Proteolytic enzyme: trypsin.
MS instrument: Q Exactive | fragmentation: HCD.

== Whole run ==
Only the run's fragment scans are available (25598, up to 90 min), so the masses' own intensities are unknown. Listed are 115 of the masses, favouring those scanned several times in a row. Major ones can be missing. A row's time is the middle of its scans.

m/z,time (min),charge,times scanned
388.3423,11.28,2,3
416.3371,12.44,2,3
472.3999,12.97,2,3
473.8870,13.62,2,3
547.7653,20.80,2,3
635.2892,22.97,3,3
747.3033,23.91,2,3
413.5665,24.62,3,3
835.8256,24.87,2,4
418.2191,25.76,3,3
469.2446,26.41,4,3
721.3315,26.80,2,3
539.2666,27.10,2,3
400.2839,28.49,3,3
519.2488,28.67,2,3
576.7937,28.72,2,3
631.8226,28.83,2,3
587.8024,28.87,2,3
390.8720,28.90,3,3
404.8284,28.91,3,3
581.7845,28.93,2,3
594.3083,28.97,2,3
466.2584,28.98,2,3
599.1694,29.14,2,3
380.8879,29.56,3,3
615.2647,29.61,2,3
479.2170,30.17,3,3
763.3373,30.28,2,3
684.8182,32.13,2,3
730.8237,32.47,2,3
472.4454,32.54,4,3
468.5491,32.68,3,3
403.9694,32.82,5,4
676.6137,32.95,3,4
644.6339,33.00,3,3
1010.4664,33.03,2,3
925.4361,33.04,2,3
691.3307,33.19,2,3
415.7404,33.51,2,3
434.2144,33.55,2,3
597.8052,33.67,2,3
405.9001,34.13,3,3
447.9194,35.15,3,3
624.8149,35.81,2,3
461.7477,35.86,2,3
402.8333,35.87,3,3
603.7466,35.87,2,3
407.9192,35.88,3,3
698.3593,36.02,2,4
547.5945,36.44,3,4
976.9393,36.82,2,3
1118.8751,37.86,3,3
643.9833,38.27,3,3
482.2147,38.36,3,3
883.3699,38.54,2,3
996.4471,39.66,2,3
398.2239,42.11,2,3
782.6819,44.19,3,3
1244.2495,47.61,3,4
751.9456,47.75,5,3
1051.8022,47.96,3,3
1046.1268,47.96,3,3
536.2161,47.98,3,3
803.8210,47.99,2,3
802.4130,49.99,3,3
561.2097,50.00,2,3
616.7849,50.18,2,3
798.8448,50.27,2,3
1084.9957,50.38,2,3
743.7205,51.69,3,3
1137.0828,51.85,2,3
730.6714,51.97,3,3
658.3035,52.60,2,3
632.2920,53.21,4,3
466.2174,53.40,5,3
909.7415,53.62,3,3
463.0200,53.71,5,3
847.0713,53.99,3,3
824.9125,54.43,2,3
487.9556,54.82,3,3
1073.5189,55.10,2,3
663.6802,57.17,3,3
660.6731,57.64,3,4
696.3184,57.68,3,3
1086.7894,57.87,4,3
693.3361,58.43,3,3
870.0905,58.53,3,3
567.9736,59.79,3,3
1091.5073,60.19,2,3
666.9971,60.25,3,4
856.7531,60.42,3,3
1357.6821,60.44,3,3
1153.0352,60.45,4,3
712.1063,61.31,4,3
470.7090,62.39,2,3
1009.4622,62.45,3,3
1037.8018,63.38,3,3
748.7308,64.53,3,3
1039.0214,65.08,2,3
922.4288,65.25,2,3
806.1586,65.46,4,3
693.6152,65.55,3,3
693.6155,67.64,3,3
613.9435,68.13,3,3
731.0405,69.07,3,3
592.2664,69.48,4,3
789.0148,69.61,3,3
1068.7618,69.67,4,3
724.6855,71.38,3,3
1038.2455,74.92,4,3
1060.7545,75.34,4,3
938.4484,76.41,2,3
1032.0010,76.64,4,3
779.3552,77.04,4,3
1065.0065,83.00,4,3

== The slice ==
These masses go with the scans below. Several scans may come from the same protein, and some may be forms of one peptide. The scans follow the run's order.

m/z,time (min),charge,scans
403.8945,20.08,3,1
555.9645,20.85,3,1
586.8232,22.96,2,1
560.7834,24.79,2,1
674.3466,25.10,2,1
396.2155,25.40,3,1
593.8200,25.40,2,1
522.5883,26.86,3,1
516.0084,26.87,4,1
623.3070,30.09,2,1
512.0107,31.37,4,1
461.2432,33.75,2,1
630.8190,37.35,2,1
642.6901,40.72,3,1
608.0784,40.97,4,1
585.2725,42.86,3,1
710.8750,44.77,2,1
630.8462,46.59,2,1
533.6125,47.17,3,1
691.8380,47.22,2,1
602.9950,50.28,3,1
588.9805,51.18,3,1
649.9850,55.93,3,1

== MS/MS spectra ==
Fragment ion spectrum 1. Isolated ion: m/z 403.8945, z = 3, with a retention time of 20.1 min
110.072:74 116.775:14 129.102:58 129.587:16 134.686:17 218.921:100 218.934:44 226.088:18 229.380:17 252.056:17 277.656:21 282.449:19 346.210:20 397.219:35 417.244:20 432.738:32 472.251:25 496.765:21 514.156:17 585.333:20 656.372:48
Peaks accounted for: {"imm H": 110.072, "y(1)-18": 129.102, "y(6)^2": 277.656, "y(4)": 346.210, "b(7)^2": 397.219, "y(5)": 417.244, "b(8)^2": 432.738, "b(4)": 472.251, "b(10)^2": 496.765, "b(5)": 585.333, "b(6)": 656.372}
Proposed peptide: RVSELAHAAGAK - 99%

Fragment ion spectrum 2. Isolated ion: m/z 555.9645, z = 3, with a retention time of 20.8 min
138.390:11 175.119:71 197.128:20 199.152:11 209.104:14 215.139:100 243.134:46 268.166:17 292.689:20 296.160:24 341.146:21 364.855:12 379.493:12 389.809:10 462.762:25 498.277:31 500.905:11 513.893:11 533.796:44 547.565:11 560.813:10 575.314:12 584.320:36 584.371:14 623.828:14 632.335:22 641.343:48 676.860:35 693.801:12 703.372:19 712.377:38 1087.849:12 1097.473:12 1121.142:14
Peaks accounted for: {"y(1)": 175.119, "a(2)": 215.139, "b(2)": 243.134, "y(4)^2": 292.689, "b(3)-18": 296.160, "int(PAGD)": 341.146, "y(8)^2": 462.762, "y(9)^2": 498.277, "y(10)^2": 533.796, "y(11)-18^2": 575.314, "y(11)^2": 584.320, "y(4)": 584.371, "y(12)-18^2": 632.335, "y(12)^2": 641.343, "y(13)^2": 676.860, "y(14)-18^2": 703.372, "y(14)^2": 712.377}
Proposed peptide: ELAANTAAPAGDRPRR - 99%

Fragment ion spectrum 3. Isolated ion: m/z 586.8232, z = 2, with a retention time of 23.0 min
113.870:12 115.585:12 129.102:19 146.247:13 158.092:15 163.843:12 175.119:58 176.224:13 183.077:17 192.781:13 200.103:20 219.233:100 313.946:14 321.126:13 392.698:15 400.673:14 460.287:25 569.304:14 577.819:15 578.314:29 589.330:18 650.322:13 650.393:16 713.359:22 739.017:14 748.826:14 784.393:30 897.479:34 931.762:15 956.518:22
Peaks accounted for: {"y(1)-17": 158.092, "y(1)": 175.119, "b(2)-17": 183.077, "b(2)": 200.103, "b(7)^2": 392.698, "y(4)": 460.287, "prec-18^2": 577.819, "prec-17^2": 578.314, "y(5)": 589.330, "b(6)": 713.359, "b(7)": 784.393, "b(8)": 897.479, "y(8)-17": 956.518}
Proposed peptide: AQERVEAITR - 99%

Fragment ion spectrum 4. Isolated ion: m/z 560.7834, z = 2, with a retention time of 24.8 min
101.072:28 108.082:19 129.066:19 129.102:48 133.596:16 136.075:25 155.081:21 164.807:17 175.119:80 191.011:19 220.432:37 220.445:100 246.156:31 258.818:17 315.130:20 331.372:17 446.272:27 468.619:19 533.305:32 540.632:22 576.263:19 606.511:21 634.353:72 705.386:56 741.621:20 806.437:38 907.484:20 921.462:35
Peaks accounted for: {"a(2)": 101.072, "b(2)": 129.066, "y(1)": 175.119, "b(4)": 315.130, "y(4)": 446.272, "y(5)": 533.305, "y(6)": 634.353, "y(7)": 705.386, "y(8)": 806.437, "y(9)": 921.462}
Proposed peptide: AGADTATSLASR - 99%

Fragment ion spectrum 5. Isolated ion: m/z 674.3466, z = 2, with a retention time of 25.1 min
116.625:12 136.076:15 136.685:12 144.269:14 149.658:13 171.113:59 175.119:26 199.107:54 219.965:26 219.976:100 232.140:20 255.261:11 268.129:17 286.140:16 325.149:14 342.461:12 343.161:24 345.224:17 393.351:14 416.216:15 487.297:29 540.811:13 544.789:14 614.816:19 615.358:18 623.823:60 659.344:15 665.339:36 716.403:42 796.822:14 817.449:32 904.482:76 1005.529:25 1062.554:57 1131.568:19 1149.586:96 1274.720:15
Peaks accounted for: {"a(2)": 171.113, "y(1)": 175.119, "b(2)": 199.107, "y(2)": 232.140, "b(3)-18": 268.129, "b(3)": 286.140, "b(4)-18": 325.149, "b(4)": 343.161, "y(3)": 345.224, "y(5)": 487.297, "y(13)-18^2": 614.816, "y(6)": 615.358, "y(13)^2": 623.823, "prec-18^2": 665.339, "y(7)": 716.403, "y(8)": 817.449, "y(9)": 904.482, "y(10)": 1005.529, "y(11)": 1062.554, "y(12)-18": 1131.568, "y(12)": 1149.586}
Proposed peptide: TPSGTSTTQAALGR - 99%

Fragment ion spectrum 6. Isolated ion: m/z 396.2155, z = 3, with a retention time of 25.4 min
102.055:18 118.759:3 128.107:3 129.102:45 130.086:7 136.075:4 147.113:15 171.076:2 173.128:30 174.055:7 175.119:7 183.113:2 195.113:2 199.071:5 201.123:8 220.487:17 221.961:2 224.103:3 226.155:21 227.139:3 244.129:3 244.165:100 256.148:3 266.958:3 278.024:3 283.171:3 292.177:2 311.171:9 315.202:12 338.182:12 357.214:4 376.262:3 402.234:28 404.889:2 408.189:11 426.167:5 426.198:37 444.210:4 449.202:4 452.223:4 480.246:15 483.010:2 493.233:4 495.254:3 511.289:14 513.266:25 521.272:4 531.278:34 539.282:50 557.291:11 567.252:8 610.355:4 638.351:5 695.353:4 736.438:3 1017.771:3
Peaks accounted for: {"a(1)": 102.055, "y(1)-18": 129.102, "y(1)-17": 130.086, "y(1)": 147.113, "y(2)-18": 226.155, "y(2)-17": 227.139, "int(KD)": 244.129, "y(2)": 244.165, "b(3)-18": 311.171, "y(3)": 315.202, "int(KDL)": 357.214, "y(4)": 402.234, "b(4)-18": 426.198, "b(4)": 444.210, "y(5)-18": 513.266, "y(5)": 531.278, "b(5)-18": 539.282, "b(5)": 557.291, "b(6)-18": 638.351}
Proposed peptide: EAKDLVESAPK - 99%

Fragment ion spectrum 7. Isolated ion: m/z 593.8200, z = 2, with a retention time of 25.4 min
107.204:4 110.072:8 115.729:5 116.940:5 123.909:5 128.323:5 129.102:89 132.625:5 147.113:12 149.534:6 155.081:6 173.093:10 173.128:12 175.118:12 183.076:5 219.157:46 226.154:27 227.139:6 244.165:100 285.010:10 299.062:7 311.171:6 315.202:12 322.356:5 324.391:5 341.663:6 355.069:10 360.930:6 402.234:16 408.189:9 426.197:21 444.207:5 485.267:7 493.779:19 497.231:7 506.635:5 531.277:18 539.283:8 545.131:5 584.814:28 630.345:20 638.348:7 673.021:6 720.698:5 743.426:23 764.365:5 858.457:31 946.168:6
The same neutral mass as scan 6, in a different charge state and at about the same time. Recurring here: scan 6's b(4), y(1), y(2), y(3), y(4) and y(5).
Peaks accounted for: {"y(1)-18": 129.102, "y(1)": 147.113, "a(2)": 173.093, "b(2)-18": 183.076, "y(2)-18": 226.154, "y(2)-17": 227.139, "y(2)": 244.165, "b(3)-18": 311.171, "y(3)": 315.202, "y(4)": 402.234, "b(4)-18": 426.197, "b(4)": 444.207, "y(9)-17^2": 485.267, "y(9)^2": 493.779, "y(5)": 531.277, "b(5)-18": 539.283, "prec-18^2": 584.814, "y(6)": 630.345, "b(6)-18": 638.348, "y(7)": 743.426, "y(8)": 858.457}
Proposed peptide: EAKDLVESAPK - 99%

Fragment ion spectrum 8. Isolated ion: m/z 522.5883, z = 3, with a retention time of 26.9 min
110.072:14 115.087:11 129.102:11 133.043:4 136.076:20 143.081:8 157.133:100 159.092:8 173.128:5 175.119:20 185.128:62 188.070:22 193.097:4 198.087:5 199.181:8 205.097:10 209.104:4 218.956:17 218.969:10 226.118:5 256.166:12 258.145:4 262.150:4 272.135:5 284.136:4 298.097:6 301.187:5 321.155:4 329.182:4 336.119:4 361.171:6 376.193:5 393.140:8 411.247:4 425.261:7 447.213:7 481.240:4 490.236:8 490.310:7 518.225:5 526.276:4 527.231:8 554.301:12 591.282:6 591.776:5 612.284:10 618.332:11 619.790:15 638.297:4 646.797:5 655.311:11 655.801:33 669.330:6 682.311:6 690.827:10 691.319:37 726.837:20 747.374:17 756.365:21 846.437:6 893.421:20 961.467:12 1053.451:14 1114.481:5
Peaks accounted for: {"imm H": 110.072, "int(AA-28)": 115.087, "imm C(cam)": 133.043, "int(AA)": 143.081, "a(2)": 157.133, "y(1)": 175.119, "b(2)": 185.128, "b(3)": 256.166, "int(SGL)": 258.145, "int(C[Carbamidomethyl]H)": 298.097, "int(ASGL)": 329.182, "y(3)": 425.261, "y(7)^2": 447.213, "y(8)-18^2": 518.225, "y(8)^2": 527.231, "y(4)": 554.301, "y(10)^2": 612.284, "y(11)-18^2": 646.797, "y(11)^2": 655.801, "y(5)": 669.330, "y(12)-18^2": 682.311, "y(12)^2": 691.319, "y(13)^2": 726.837, "y(6)": 756.365, "y(7)": 893.421, "y(8)": 1053.451}
Proposed peptide: LAASGLC[Carbamidomethyl]HSDEHLR - 99%

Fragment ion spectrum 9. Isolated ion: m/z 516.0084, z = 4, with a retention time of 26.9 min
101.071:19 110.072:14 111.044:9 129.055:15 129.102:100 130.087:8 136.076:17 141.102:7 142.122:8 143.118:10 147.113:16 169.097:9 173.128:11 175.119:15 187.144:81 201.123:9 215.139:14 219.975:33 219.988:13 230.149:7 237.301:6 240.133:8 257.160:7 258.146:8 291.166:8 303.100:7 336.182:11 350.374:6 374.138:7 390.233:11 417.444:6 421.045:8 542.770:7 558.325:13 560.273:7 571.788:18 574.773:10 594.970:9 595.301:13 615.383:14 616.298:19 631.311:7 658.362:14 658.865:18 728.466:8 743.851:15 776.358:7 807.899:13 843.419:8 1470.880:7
Peaks accounted for: {"y(1)-18": 129.102, "y(1)-17": 130.087, "y(1)": 147.113, "a(2)": 187.144, "b(2)": 215.139, "y(3)": 291.166, "b(6)^2": 336.182, "y(4)": 390.233, "y(10)-64^2": 542.770, "y(14)^3": 560.273, "y(10)^2": 574.773, "y(16)^3": 616.298, "y(11)^2": 631.311}
Proposed peptide: TLPAKC[Carbamidomethyl]ELPM[Oxidation]RDNEVGSK - 90%

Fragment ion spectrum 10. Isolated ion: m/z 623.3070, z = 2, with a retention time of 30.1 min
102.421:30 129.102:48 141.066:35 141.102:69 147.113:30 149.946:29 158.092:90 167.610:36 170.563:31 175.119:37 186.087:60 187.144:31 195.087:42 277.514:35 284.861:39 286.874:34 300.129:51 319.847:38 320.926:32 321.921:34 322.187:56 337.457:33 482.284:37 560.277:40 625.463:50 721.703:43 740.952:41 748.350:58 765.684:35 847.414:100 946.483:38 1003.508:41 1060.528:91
Peaks accounted for: {"a(2)": 158.092, "y(1)": 175.119, "b(2)": 186.087, "b(4)": 300.129, "y(6)": 748.350, "y(7)": 847.414, "y(8)": 946.483, "y(9)": 1003.508, "y(10)": 1060.528}
Proposed peptide: NAGGVVTDDEIR - 99%

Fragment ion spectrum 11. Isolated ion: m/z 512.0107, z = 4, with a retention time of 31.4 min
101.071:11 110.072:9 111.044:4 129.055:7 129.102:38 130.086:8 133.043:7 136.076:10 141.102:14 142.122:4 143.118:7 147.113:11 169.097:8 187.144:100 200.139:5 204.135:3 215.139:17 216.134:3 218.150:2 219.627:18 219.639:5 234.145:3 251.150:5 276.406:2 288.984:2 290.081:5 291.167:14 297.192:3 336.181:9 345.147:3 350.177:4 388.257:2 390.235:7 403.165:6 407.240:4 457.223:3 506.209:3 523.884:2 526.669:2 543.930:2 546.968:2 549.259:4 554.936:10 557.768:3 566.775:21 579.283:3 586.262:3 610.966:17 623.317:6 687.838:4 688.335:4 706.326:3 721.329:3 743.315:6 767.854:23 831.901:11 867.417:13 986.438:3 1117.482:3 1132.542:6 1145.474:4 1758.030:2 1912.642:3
Against scan 9, this peptide measures about 15.99 Da lighter. Shared peaks include scan 9's b(2), b(6)^2, y(1), y(3) and y(4). Moved by the same mass, divided by the ion's charge: scan 9's y(10)^2 to 566.775, y(11)^2 to 623.317, y(14)^3 to 554.936, y(16)^3 to 610.966.
Peaks accounted for: {"y(1)-18": 129.102, "y(1)-17": 130.086, "imm C(cam)": 133.043, "int(PA-28)": 141.102, "y(1)": 147.113, "int(PA)": 169.097, "a(2)": 187.144, "int(AK)": 200.139, "b(2)": 215.139, "y(2)-18": 216.134, "y(2)": 234.145, "int(C[Carbamidomethyl]E)": 290.081, "y(3)": 291.167, "int(PAK)": 297.192, "b(6)^2": 336.181, "y(4)": 390.235, "int(C[Carbamidomethyl]EL)": 403.165, "int(PAKC[Carbamidomethyl])": 457.223, "y(14)^3": 554.936, "y(10)-18^2": 557.768, "y(10)^2": 566.775, "int(PAKC[Carbamidomethyl]E)": 586.262, "y(16)^3": 610.966, "y(11)^2": 623.317, "y(12)^2": 687.838, "y(12)^2 iso1": 688.335, "int(PMRDNE)": 743.315, "y(13)^2": 767.854, "y(14)^2": 831.901, "y(15)^2": 867.417, "y(10)": 1132.542}
Proposed peptide: TLPAKC[Carbamidomethyl]ELPMRDNEVGSK - 99%

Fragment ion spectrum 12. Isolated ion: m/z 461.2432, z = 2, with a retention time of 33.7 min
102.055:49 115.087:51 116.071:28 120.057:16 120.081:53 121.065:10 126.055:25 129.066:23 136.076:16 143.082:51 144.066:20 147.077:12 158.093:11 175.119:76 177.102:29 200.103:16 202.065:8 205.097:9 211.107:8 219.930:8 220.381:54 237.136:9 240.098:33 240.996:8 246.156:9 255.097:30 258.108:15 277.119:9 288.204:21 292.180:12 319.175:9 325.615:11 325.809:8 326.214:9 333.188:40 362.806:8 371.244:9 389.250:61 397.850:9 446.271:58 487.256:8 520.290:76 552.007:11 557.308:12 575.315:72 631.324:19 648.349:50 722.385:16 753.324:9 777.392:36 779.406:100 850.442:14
Peaks accounted for: {"imm E": 102.055, "a(2)": 115.087, "imm F": 120.081, "int(AG)": 129.066, "b(2)": 143.082, "y(1)-17": 158.093, "y(1)": 175.119, "int(GF-28)": 177.102, "b(3)": 200.103, "int(GF)": 205.097, "y(2)": 246.156, "int(FE)": 277.119, "y(3)": 333.188, "y(4)": 446.271, "y(5)-18": 557.308, "y(5)": 575.315, "y(6)": 722.385, "y(7)": 779.406, "y(8)": 850.442}
Proposed peptide: AAGFEISAR - 99%

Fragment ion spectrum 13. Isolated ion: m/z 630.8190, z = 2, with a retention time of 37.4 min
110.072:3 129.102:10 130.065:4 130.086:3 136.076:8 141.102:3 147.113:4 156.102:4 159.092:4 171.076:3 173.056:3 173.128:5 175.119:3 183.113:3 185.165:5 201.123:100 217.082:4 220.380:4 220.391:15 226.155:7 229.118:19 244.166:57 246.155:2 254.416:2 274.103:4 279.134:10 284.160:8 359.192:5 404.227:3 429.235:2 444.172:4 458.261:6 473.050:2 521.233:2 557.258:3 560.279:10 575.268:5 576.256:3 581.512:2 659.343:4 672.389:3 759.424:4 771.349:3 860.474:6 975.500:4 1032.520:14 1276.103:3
Peaks accounted for: {"y(1)-18": 129.102, "y(1)-17": 130.086, "y(1)": 147.113, "int(GD)": 173.056, "a(2)": 201.123, "int(DT)": 217.082, "y(2)-18": 226.155, "b(2)": 229.118, "y(2)": 244.166, "int(GDT)": 274.103, "y(3)": 359.192, "int(TLVD)": 429.235, "y(4)": 458.261, "y(6)": 672.389, "y(7)": 759.424, "y(8)": 860.474, "y(9)": 975.500, "y(10)": 1032.520}
Proposed peptide: DLGDTSTLVDPK - 99%

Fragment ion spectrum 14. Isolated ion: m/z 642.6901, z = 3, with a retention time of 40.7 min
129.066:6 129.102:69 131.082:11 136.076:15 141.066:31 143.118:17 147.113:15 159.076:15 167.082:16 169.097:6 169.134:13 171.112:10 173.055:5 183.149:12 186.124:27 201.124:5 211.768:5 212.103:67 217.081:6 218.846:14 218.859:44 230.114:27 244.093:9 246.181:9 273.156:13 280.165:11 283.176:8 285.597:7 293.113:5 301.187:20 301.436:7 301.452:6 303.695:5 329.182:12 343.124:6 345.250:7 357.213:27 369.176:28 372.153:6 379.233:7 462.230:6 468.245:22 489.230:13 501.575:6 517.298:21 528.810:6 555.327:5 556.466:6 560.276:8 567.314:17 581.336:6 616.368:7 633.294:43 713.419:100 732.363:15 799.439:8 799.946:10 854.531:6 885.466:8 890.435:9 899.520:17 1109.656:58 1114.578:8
Peaks accounted for: {"y(1)-18": 129.102, "a(2)": 131.082, "b(2)-18": 141.066, "int(AV-28)": 143.118, "y(1)": 147.113, "b(2)": 159.076, "int(AV)": 171.112, "int(GD)": 173.055, "int(GK)": 186.124, "int(VT)": 201.124, "b(3)-18": 212.103, "int(TD)": 217.081, "b(3)": 230.114, "y(2)": 246.181, "int(SGK)": 273.156, "int(GKP)": 283.176, "a(4)": 301.187, "b(4)": 329.182, "y(3)": 345.250, "y(7)^2": 357.213, "int(PVGD)": 369.176, "int(PVGDV)": 468.245, "y(5)": 517.298, "y(11)^2": 555.327, "int(PVGDVV)": 567.314, "y(6)": 616.368, "y(7)": 713.419, "y(16)^2": 799.439, "y(16)^2 iso1": 799.946, "y(9)": 899.520, "y(11)": 1109.656, "b(12)": 1114.578}
Proposed peptide: GTAVTDSGKPISVPVGDVVK - 99%

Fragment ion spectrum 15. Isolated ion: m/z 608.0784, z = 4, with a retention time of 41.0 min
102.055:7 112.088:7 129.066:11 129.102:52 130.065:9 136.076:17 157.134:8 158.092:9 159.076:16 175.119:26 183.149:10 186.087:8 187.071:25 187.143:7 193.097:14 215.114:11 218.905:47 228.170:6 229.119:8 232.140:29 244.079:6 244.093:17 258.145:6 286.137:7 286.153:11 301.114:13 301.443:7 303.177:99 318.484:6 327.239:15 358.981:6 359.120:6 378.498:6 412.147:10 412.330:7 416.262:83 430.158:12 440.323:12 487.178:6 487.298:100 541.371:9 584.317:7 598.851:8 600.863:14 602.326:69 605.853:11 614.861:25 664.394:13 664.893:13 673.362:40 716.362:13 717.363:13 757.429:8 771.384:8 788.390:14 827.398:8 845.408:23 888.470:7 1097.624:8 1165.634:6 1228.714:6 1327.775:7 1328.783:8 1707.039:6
Peaks accounted for: {"imm E": 102.055, "imm R-17": 112.088, "int(GA)": 129.066, "y(1)-17": 158.092, "int(EG-28)": 159.076, "y(1)": 175.119, "int(GAG)": 186.087, "int(EG)": 187.071, "y(2)-17": 215.114, "b(2)": 228.170, "int(VE)": 229.119, "y(2)": 232.140, "int(AGD)": 244.093, "int(VEG)": 286.137, "y(3)-17": 286.153, "int(GAGD)": 301.114, "y(3)": 303.177, "b(3)": 327.239, "int(GDAD)": 359.120, "a(4)": 412.330, "y(4)": 416.262, "b(4)": 440.323, "y(5)": 487.298, "b(5)": 541.371, "y(6)-18": 584.317, "y(6)": 602.326, "b(11)-18^2": 605.853, "b(11)^2": 614.861, "b(12)^2": 664.394, "b(12)^2 iso1": 664.893, "y(7)": 673.362, "b(14)^2": 757.429, "y(8)": 788.390, "y(9)-18": 827.398, "y(9)": 845.408, "b(10)-18": 1097.624, "b(11)": 1228.714, "b(12)": 1327.775, "b(12) iso1": 1328.783}
Proposed peptide: KVVITKDETTIVEGAGDADAIAGR - 99%

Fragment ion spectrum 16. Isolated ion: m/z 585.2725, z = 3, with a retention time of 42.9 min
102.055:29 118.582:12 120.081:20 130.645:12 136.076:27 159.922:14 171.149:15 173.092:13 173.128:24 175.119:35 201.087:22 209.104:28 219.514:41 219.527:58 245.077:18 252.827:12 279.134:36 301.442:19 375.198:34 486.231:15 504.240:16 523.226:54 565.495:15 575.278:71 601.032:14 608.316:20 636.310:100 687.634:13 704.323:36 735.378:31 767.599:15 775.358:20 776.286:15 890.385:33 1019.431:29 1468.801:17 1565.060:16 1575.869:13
Peaks accounted for: {"imm E": 102.055, "int(AE-28)": 173.092, "y(1)": 175.119, "int(AE)": 201.087, "b(2)": 209.104, "int(ED)": 245.077, "y(5)-18^2": 279.134, "y(3)": 375.198, "y(4)-18": 486.231, "y(4)": 504.240, "b(5)": 523.226, "y(5)": 575.278, "a(6)": 608.316, "b(6)": 636.310, "y(6)": 704.323, "b(7)": 735.378, "y(7)": 775.358, "y(8)": 890.385, "y(9)": 1019.431}
Proposed peptide: AHADQLVEDAEAEAER - 99%

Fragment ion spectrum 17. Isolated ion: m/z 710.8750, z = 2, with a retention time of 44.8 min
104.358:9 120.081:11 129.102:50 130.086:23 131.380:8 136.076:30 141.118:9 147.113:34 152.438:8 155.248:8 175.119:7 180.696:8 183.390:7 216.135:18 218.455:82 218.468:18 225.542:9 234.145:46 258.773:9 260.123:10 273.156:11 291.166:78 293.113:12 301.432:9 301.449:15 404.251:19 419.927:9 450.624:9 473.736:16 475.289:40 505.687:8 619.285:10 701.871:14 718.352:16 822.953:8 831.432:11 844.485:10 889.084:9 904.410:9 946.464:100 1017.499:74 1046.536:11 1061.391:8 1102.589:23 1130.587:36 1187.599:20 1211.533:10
Peaks accounted for: {"imm F": 120.081, "y(1)-18": 129.102, "y(1)-17": 130.086, "y(1)": 147.113, "y(2)-18": 216.135, "y(2)": 234.145, "y(3)-18": 273.156, "y(3)": 291.166, "y(4)": 404.251, "b(8)^2": 473.736, "y(5)": 475.289, "b(5)": 619.285, "prec-18^2": 701.871, "b(6)": 718.352, "b(7)": 831.432, "b(8)": 946.464, "b(9)": 1017.499, "y(10)": 1046.536, "a(10)": 1102.589, "b(10)": 1130.587, "b(11)": 1187.599}
Proposed peptide: AFRDEVIDAIGSK - 99%

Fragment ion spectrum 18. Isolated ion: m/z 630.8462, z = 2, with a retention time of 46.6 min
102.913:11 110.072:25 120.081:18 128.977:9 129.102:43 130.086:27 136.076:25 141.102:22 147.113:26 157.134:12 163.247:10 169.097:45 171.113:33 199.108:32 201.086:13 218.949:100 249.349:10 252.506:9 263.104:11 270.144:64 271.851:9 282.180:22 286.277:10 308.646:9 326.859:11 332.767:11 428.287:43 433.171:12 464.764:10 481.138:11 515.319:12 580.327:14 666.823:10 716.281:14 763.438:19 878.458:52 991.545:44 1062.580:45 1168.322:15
Peaks accounted for: {"imm F": 120.081, "y(1)-18": 129.102, "y(1)-17": 130.086, "int(PA-28)": 141.102, "y(1)": 147.113, "int(PA)": 169.097, "a(2)": 171.113, "b(2)": 199.108, "int(DF)": 263.104, "b(3)": 270.144, "int(PAL)": 282.180, "y(4)": 428.287, "y(5)": 515.319, "y(11)^2": 580.327, "y(7)": 763.438, "y(8)": 878.458, "y(9)": 991.545, "y(10)": 1062.580}
Proposed peptide: TPALDFTSPAIK - 99%

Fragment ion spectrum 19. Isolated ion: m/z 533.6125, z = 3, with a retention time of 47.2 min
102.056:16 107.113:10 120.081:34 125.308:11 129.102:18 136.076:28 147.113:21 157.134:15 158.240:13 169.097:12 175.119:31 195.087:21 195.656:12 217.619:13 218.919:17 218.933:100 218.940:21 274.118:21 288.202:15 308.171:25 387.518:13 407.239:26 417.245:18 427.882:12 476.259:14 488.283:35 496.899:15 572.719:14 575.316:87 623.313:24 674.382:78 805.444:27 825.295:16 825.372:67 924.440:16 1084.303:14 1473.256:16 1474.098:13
Peaks accounted for: {"imm E": 102.056, "y(1)": 175.119, "b(2)": 195.087, "b(3)": 308.171, "b(4)": 407.239, "y(3)": 417.245, "b(5)-18": 476.259, "y(4)": 488.283, "y(5)": 575.316, "b(6)": 623.313, "y(6)": 674.382, "b(8)": 825.372, "b(9)": 924.440}
Proposed peptide: HGIVSESDVVSALER selected as M+1 - 99%

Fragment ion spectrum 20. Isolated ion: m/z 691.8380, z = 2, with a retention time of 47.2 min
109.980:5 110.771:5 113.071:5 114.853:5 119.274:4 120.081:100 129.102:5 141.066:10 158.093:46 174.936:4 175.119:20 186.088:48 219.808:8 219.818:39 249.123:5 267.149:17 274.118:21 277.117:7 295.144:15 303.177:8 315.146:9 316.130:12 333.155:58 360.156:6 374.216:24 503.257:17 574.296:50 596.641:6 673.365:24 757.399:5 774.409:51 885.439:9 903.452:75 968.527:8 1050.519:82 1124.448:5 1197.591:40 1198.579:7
Peaks accounted for: {"imm F": 120.081, "a(2)": 158.093, "y(1)": 175.119, "b(2)": 186.088, "int(FE-28)": 249.123, "int(FF-28)": 267.149, "int(FE)": 277.117, "int(FF)": 295.144, "y(2)": 303.177, "b(3)-18": 315.146, "b(3)-17": 316.130, "b(3)": 333.155, "y(3)": 374.216, "y(4)": 503.257, "y(5)": 574.296, "y(6)": 673.365, "y(7)": 774.409, "y(8)-18": 885.439, "y(8)": 903.452, "y(9)": 1050.519, "y(10)": 1197.591}
Proposed peptide: NAFFETVAEAQR - 99%

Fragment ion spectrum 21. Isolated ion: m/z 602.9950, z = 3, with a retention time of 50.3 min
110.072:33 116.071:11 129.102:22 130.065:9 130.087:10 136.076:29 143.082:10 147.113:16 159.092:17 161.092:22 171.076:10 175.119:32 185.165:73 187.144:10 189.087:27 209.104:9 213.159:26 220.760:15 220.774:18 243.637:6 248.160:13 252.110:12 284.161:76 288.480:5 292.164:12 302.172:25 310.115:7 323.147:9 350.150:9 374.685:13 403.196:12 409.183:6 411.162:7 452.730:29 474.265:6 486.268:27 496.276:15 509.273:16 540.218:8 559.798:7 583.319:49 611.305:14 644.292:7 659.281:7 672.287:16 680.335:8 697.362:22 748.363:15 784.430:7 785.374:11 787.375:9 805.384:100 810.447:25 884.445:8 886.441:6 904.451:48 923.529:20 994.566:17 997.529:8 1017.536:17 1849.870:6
Peaks accounted for: {"imm H": 110.072, "imm Y": 136.076, "imm W": 159.092, "y(1)": 175.119, "a(2)": 185.165, "b(2)": 213.159, "y(4)^2": 243.637, "y(5)^2": 292.164, "int(NHA)": 323.147, "y(4)": 486.268, "y(5)": 583.319, "y(6)-17": 680.335, "y(6)": 697.362, "y(7)": 810.447, "b(7)": 884.445, "y(8)": 923.529, "y(9)": 994.566, "b(8)": 997.529}
Proposed peptide: VLYWNHAIINPPVDR - 99%
Another precursor seems to contribute: STLVGHDTFTK (2+, m/z 603.31): y(1) 147.113, b(2) 189.087, y(2) 248.160, b(3) 302.172, y(4) 496.276, y(5) 611.305, y(6) 748.363, y(7) 805.384, y(8) 904.451, y(9) 1017.536

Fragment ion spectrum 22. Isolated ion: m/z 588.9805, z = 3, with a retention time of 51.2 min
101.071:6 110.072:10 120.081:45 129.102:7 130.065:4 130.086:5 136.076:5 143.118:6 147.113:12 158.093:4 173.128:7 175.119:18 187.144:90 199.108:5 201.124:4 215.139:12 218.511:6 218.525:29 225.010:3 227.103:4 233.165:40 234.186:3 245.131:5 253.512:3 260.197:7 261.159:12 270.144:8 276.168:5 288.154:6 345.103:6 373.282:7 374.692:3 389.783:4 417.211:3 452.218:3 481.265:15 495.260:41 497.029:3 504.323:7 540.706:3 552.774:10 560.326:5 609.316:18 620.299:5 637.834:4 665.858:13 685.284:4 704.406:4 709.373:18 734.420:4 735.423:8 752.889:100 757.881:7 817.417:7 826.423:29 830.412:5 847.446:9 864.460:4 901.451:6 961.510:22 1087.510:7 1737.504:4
Peaks accounted for: {"imm F": 120.081, "y(1)-17": 158.093, "int(SL-28)": 173.128, "y(1)": 175.119, "int(SL)": 201.124, "a(2)": 233.165, "b(2)": 261.159, "int(SSL-18)": 270.144, "int(SSL)": 288.154, "b(4)-18": 417.211, "y(10)^2": 495.260, "y(11)^2": 552.774, "y(5)": 560.326, "y(12)^2": 609.316, "y(13)^2": 665.858, "y(14)^2": 709.373, "y(15)^2": 752.889, "y(16)-18^2": 817.417, "y(16)^2": 826.423, "y(8)-17": 830.412, "y(9)-17": 901.451, "y(11)-17": 1087.510}
Proposed peptide: IFSSLLDAAASESAARR - 99%

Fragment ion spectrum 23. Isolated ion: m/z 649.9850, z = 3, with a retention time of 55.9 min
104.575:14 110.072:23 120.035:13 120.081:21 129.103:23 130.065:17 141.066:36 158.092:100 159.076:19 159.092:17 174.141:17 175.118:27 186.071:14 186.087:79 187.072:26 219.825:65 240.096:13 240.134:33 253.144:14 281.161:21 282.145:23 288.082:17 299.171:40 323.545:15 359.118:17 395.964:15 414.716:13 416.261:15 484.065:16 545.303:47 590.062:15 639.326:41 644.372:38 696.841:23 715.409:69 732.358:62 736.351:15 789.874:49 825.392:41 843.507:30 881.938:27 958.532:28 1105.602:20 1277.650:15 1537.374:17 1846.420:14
Peaks accounted for: {"imm F": 120.081, "a(2)": 158.092, "int(AD-28)": 159.076, "y(1)": 175.118, "b(2)": 186.087, "int(AD)": 187.072, "b(3)-18": 281.161, "b(3)-17": 282.145, "int(DGD)": 288.082, "b(3)": 299.171, "int(DADG)": 359.118, "y(3)": 416.261, "y(4)": 545.303, "y(11)^2": 639.326, "y(5)": 644.372, "y(12)^2": 696.841, "y(6)": 715.409, "y(13)^2": 732.358, "y(14)^2": 789.874, "y(15)^2": 825.392, "y(7)": 843.507, "y(16)^2": 881.938, "y(8)": 958.532, "y(9)": 1105.602, "y(11)": 1277.650}
Proposed peptide: NALADADGDFDKAVEQLR - 99%

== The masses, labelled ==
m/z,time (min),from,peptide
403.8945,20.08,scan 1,RVSELAHAAGAK
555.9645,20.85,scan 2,ELAANTAAPAGDRPRR
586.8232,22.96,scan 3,AQERVEAITR
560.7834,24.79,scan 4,AGADTATSLASR
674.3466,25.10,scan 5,TPSGTSTTQAALGR
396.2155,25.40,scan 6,EAKDLVESAPK
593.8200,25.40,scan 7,EAKDLVESAPK
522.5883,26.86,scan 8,LAASGLC[Carbamidomethyl]HSDEHLR
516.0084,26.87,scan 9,TLPAKC[Carbamidomethyl]ELPM[Oxidation]RDNEVGSK
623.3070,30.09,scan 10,NAGGVVTDDEIR
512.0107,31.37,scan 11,TLPAKC[Carbamidomethyl]ELPMRDNEVGSK
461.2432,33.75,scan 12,AAGFEISAR
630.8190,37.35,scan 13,DLGDTSTLVDPK
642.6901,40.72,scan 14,GTAVTDSGKPISVPVGDVVK
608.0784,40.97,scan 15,KVVITKDETTIVEGAGDADAIAGR
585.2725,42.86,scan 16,AHADQLVEDAEAEAER
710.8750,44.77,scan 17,AFRDEVIDAIGSK
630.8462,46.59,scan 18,TPALDFTSPAIK
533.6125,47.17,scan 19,HGIVSESDVVSALER selected as M+1
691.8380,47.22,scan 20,NAFFETVAEAQR
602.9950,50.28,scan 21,VLYWNHAIINPPVDR
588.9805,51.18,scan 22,IFSSLLDAAASESAARR
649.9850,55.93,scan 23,NALADADGDFDKAVEQLR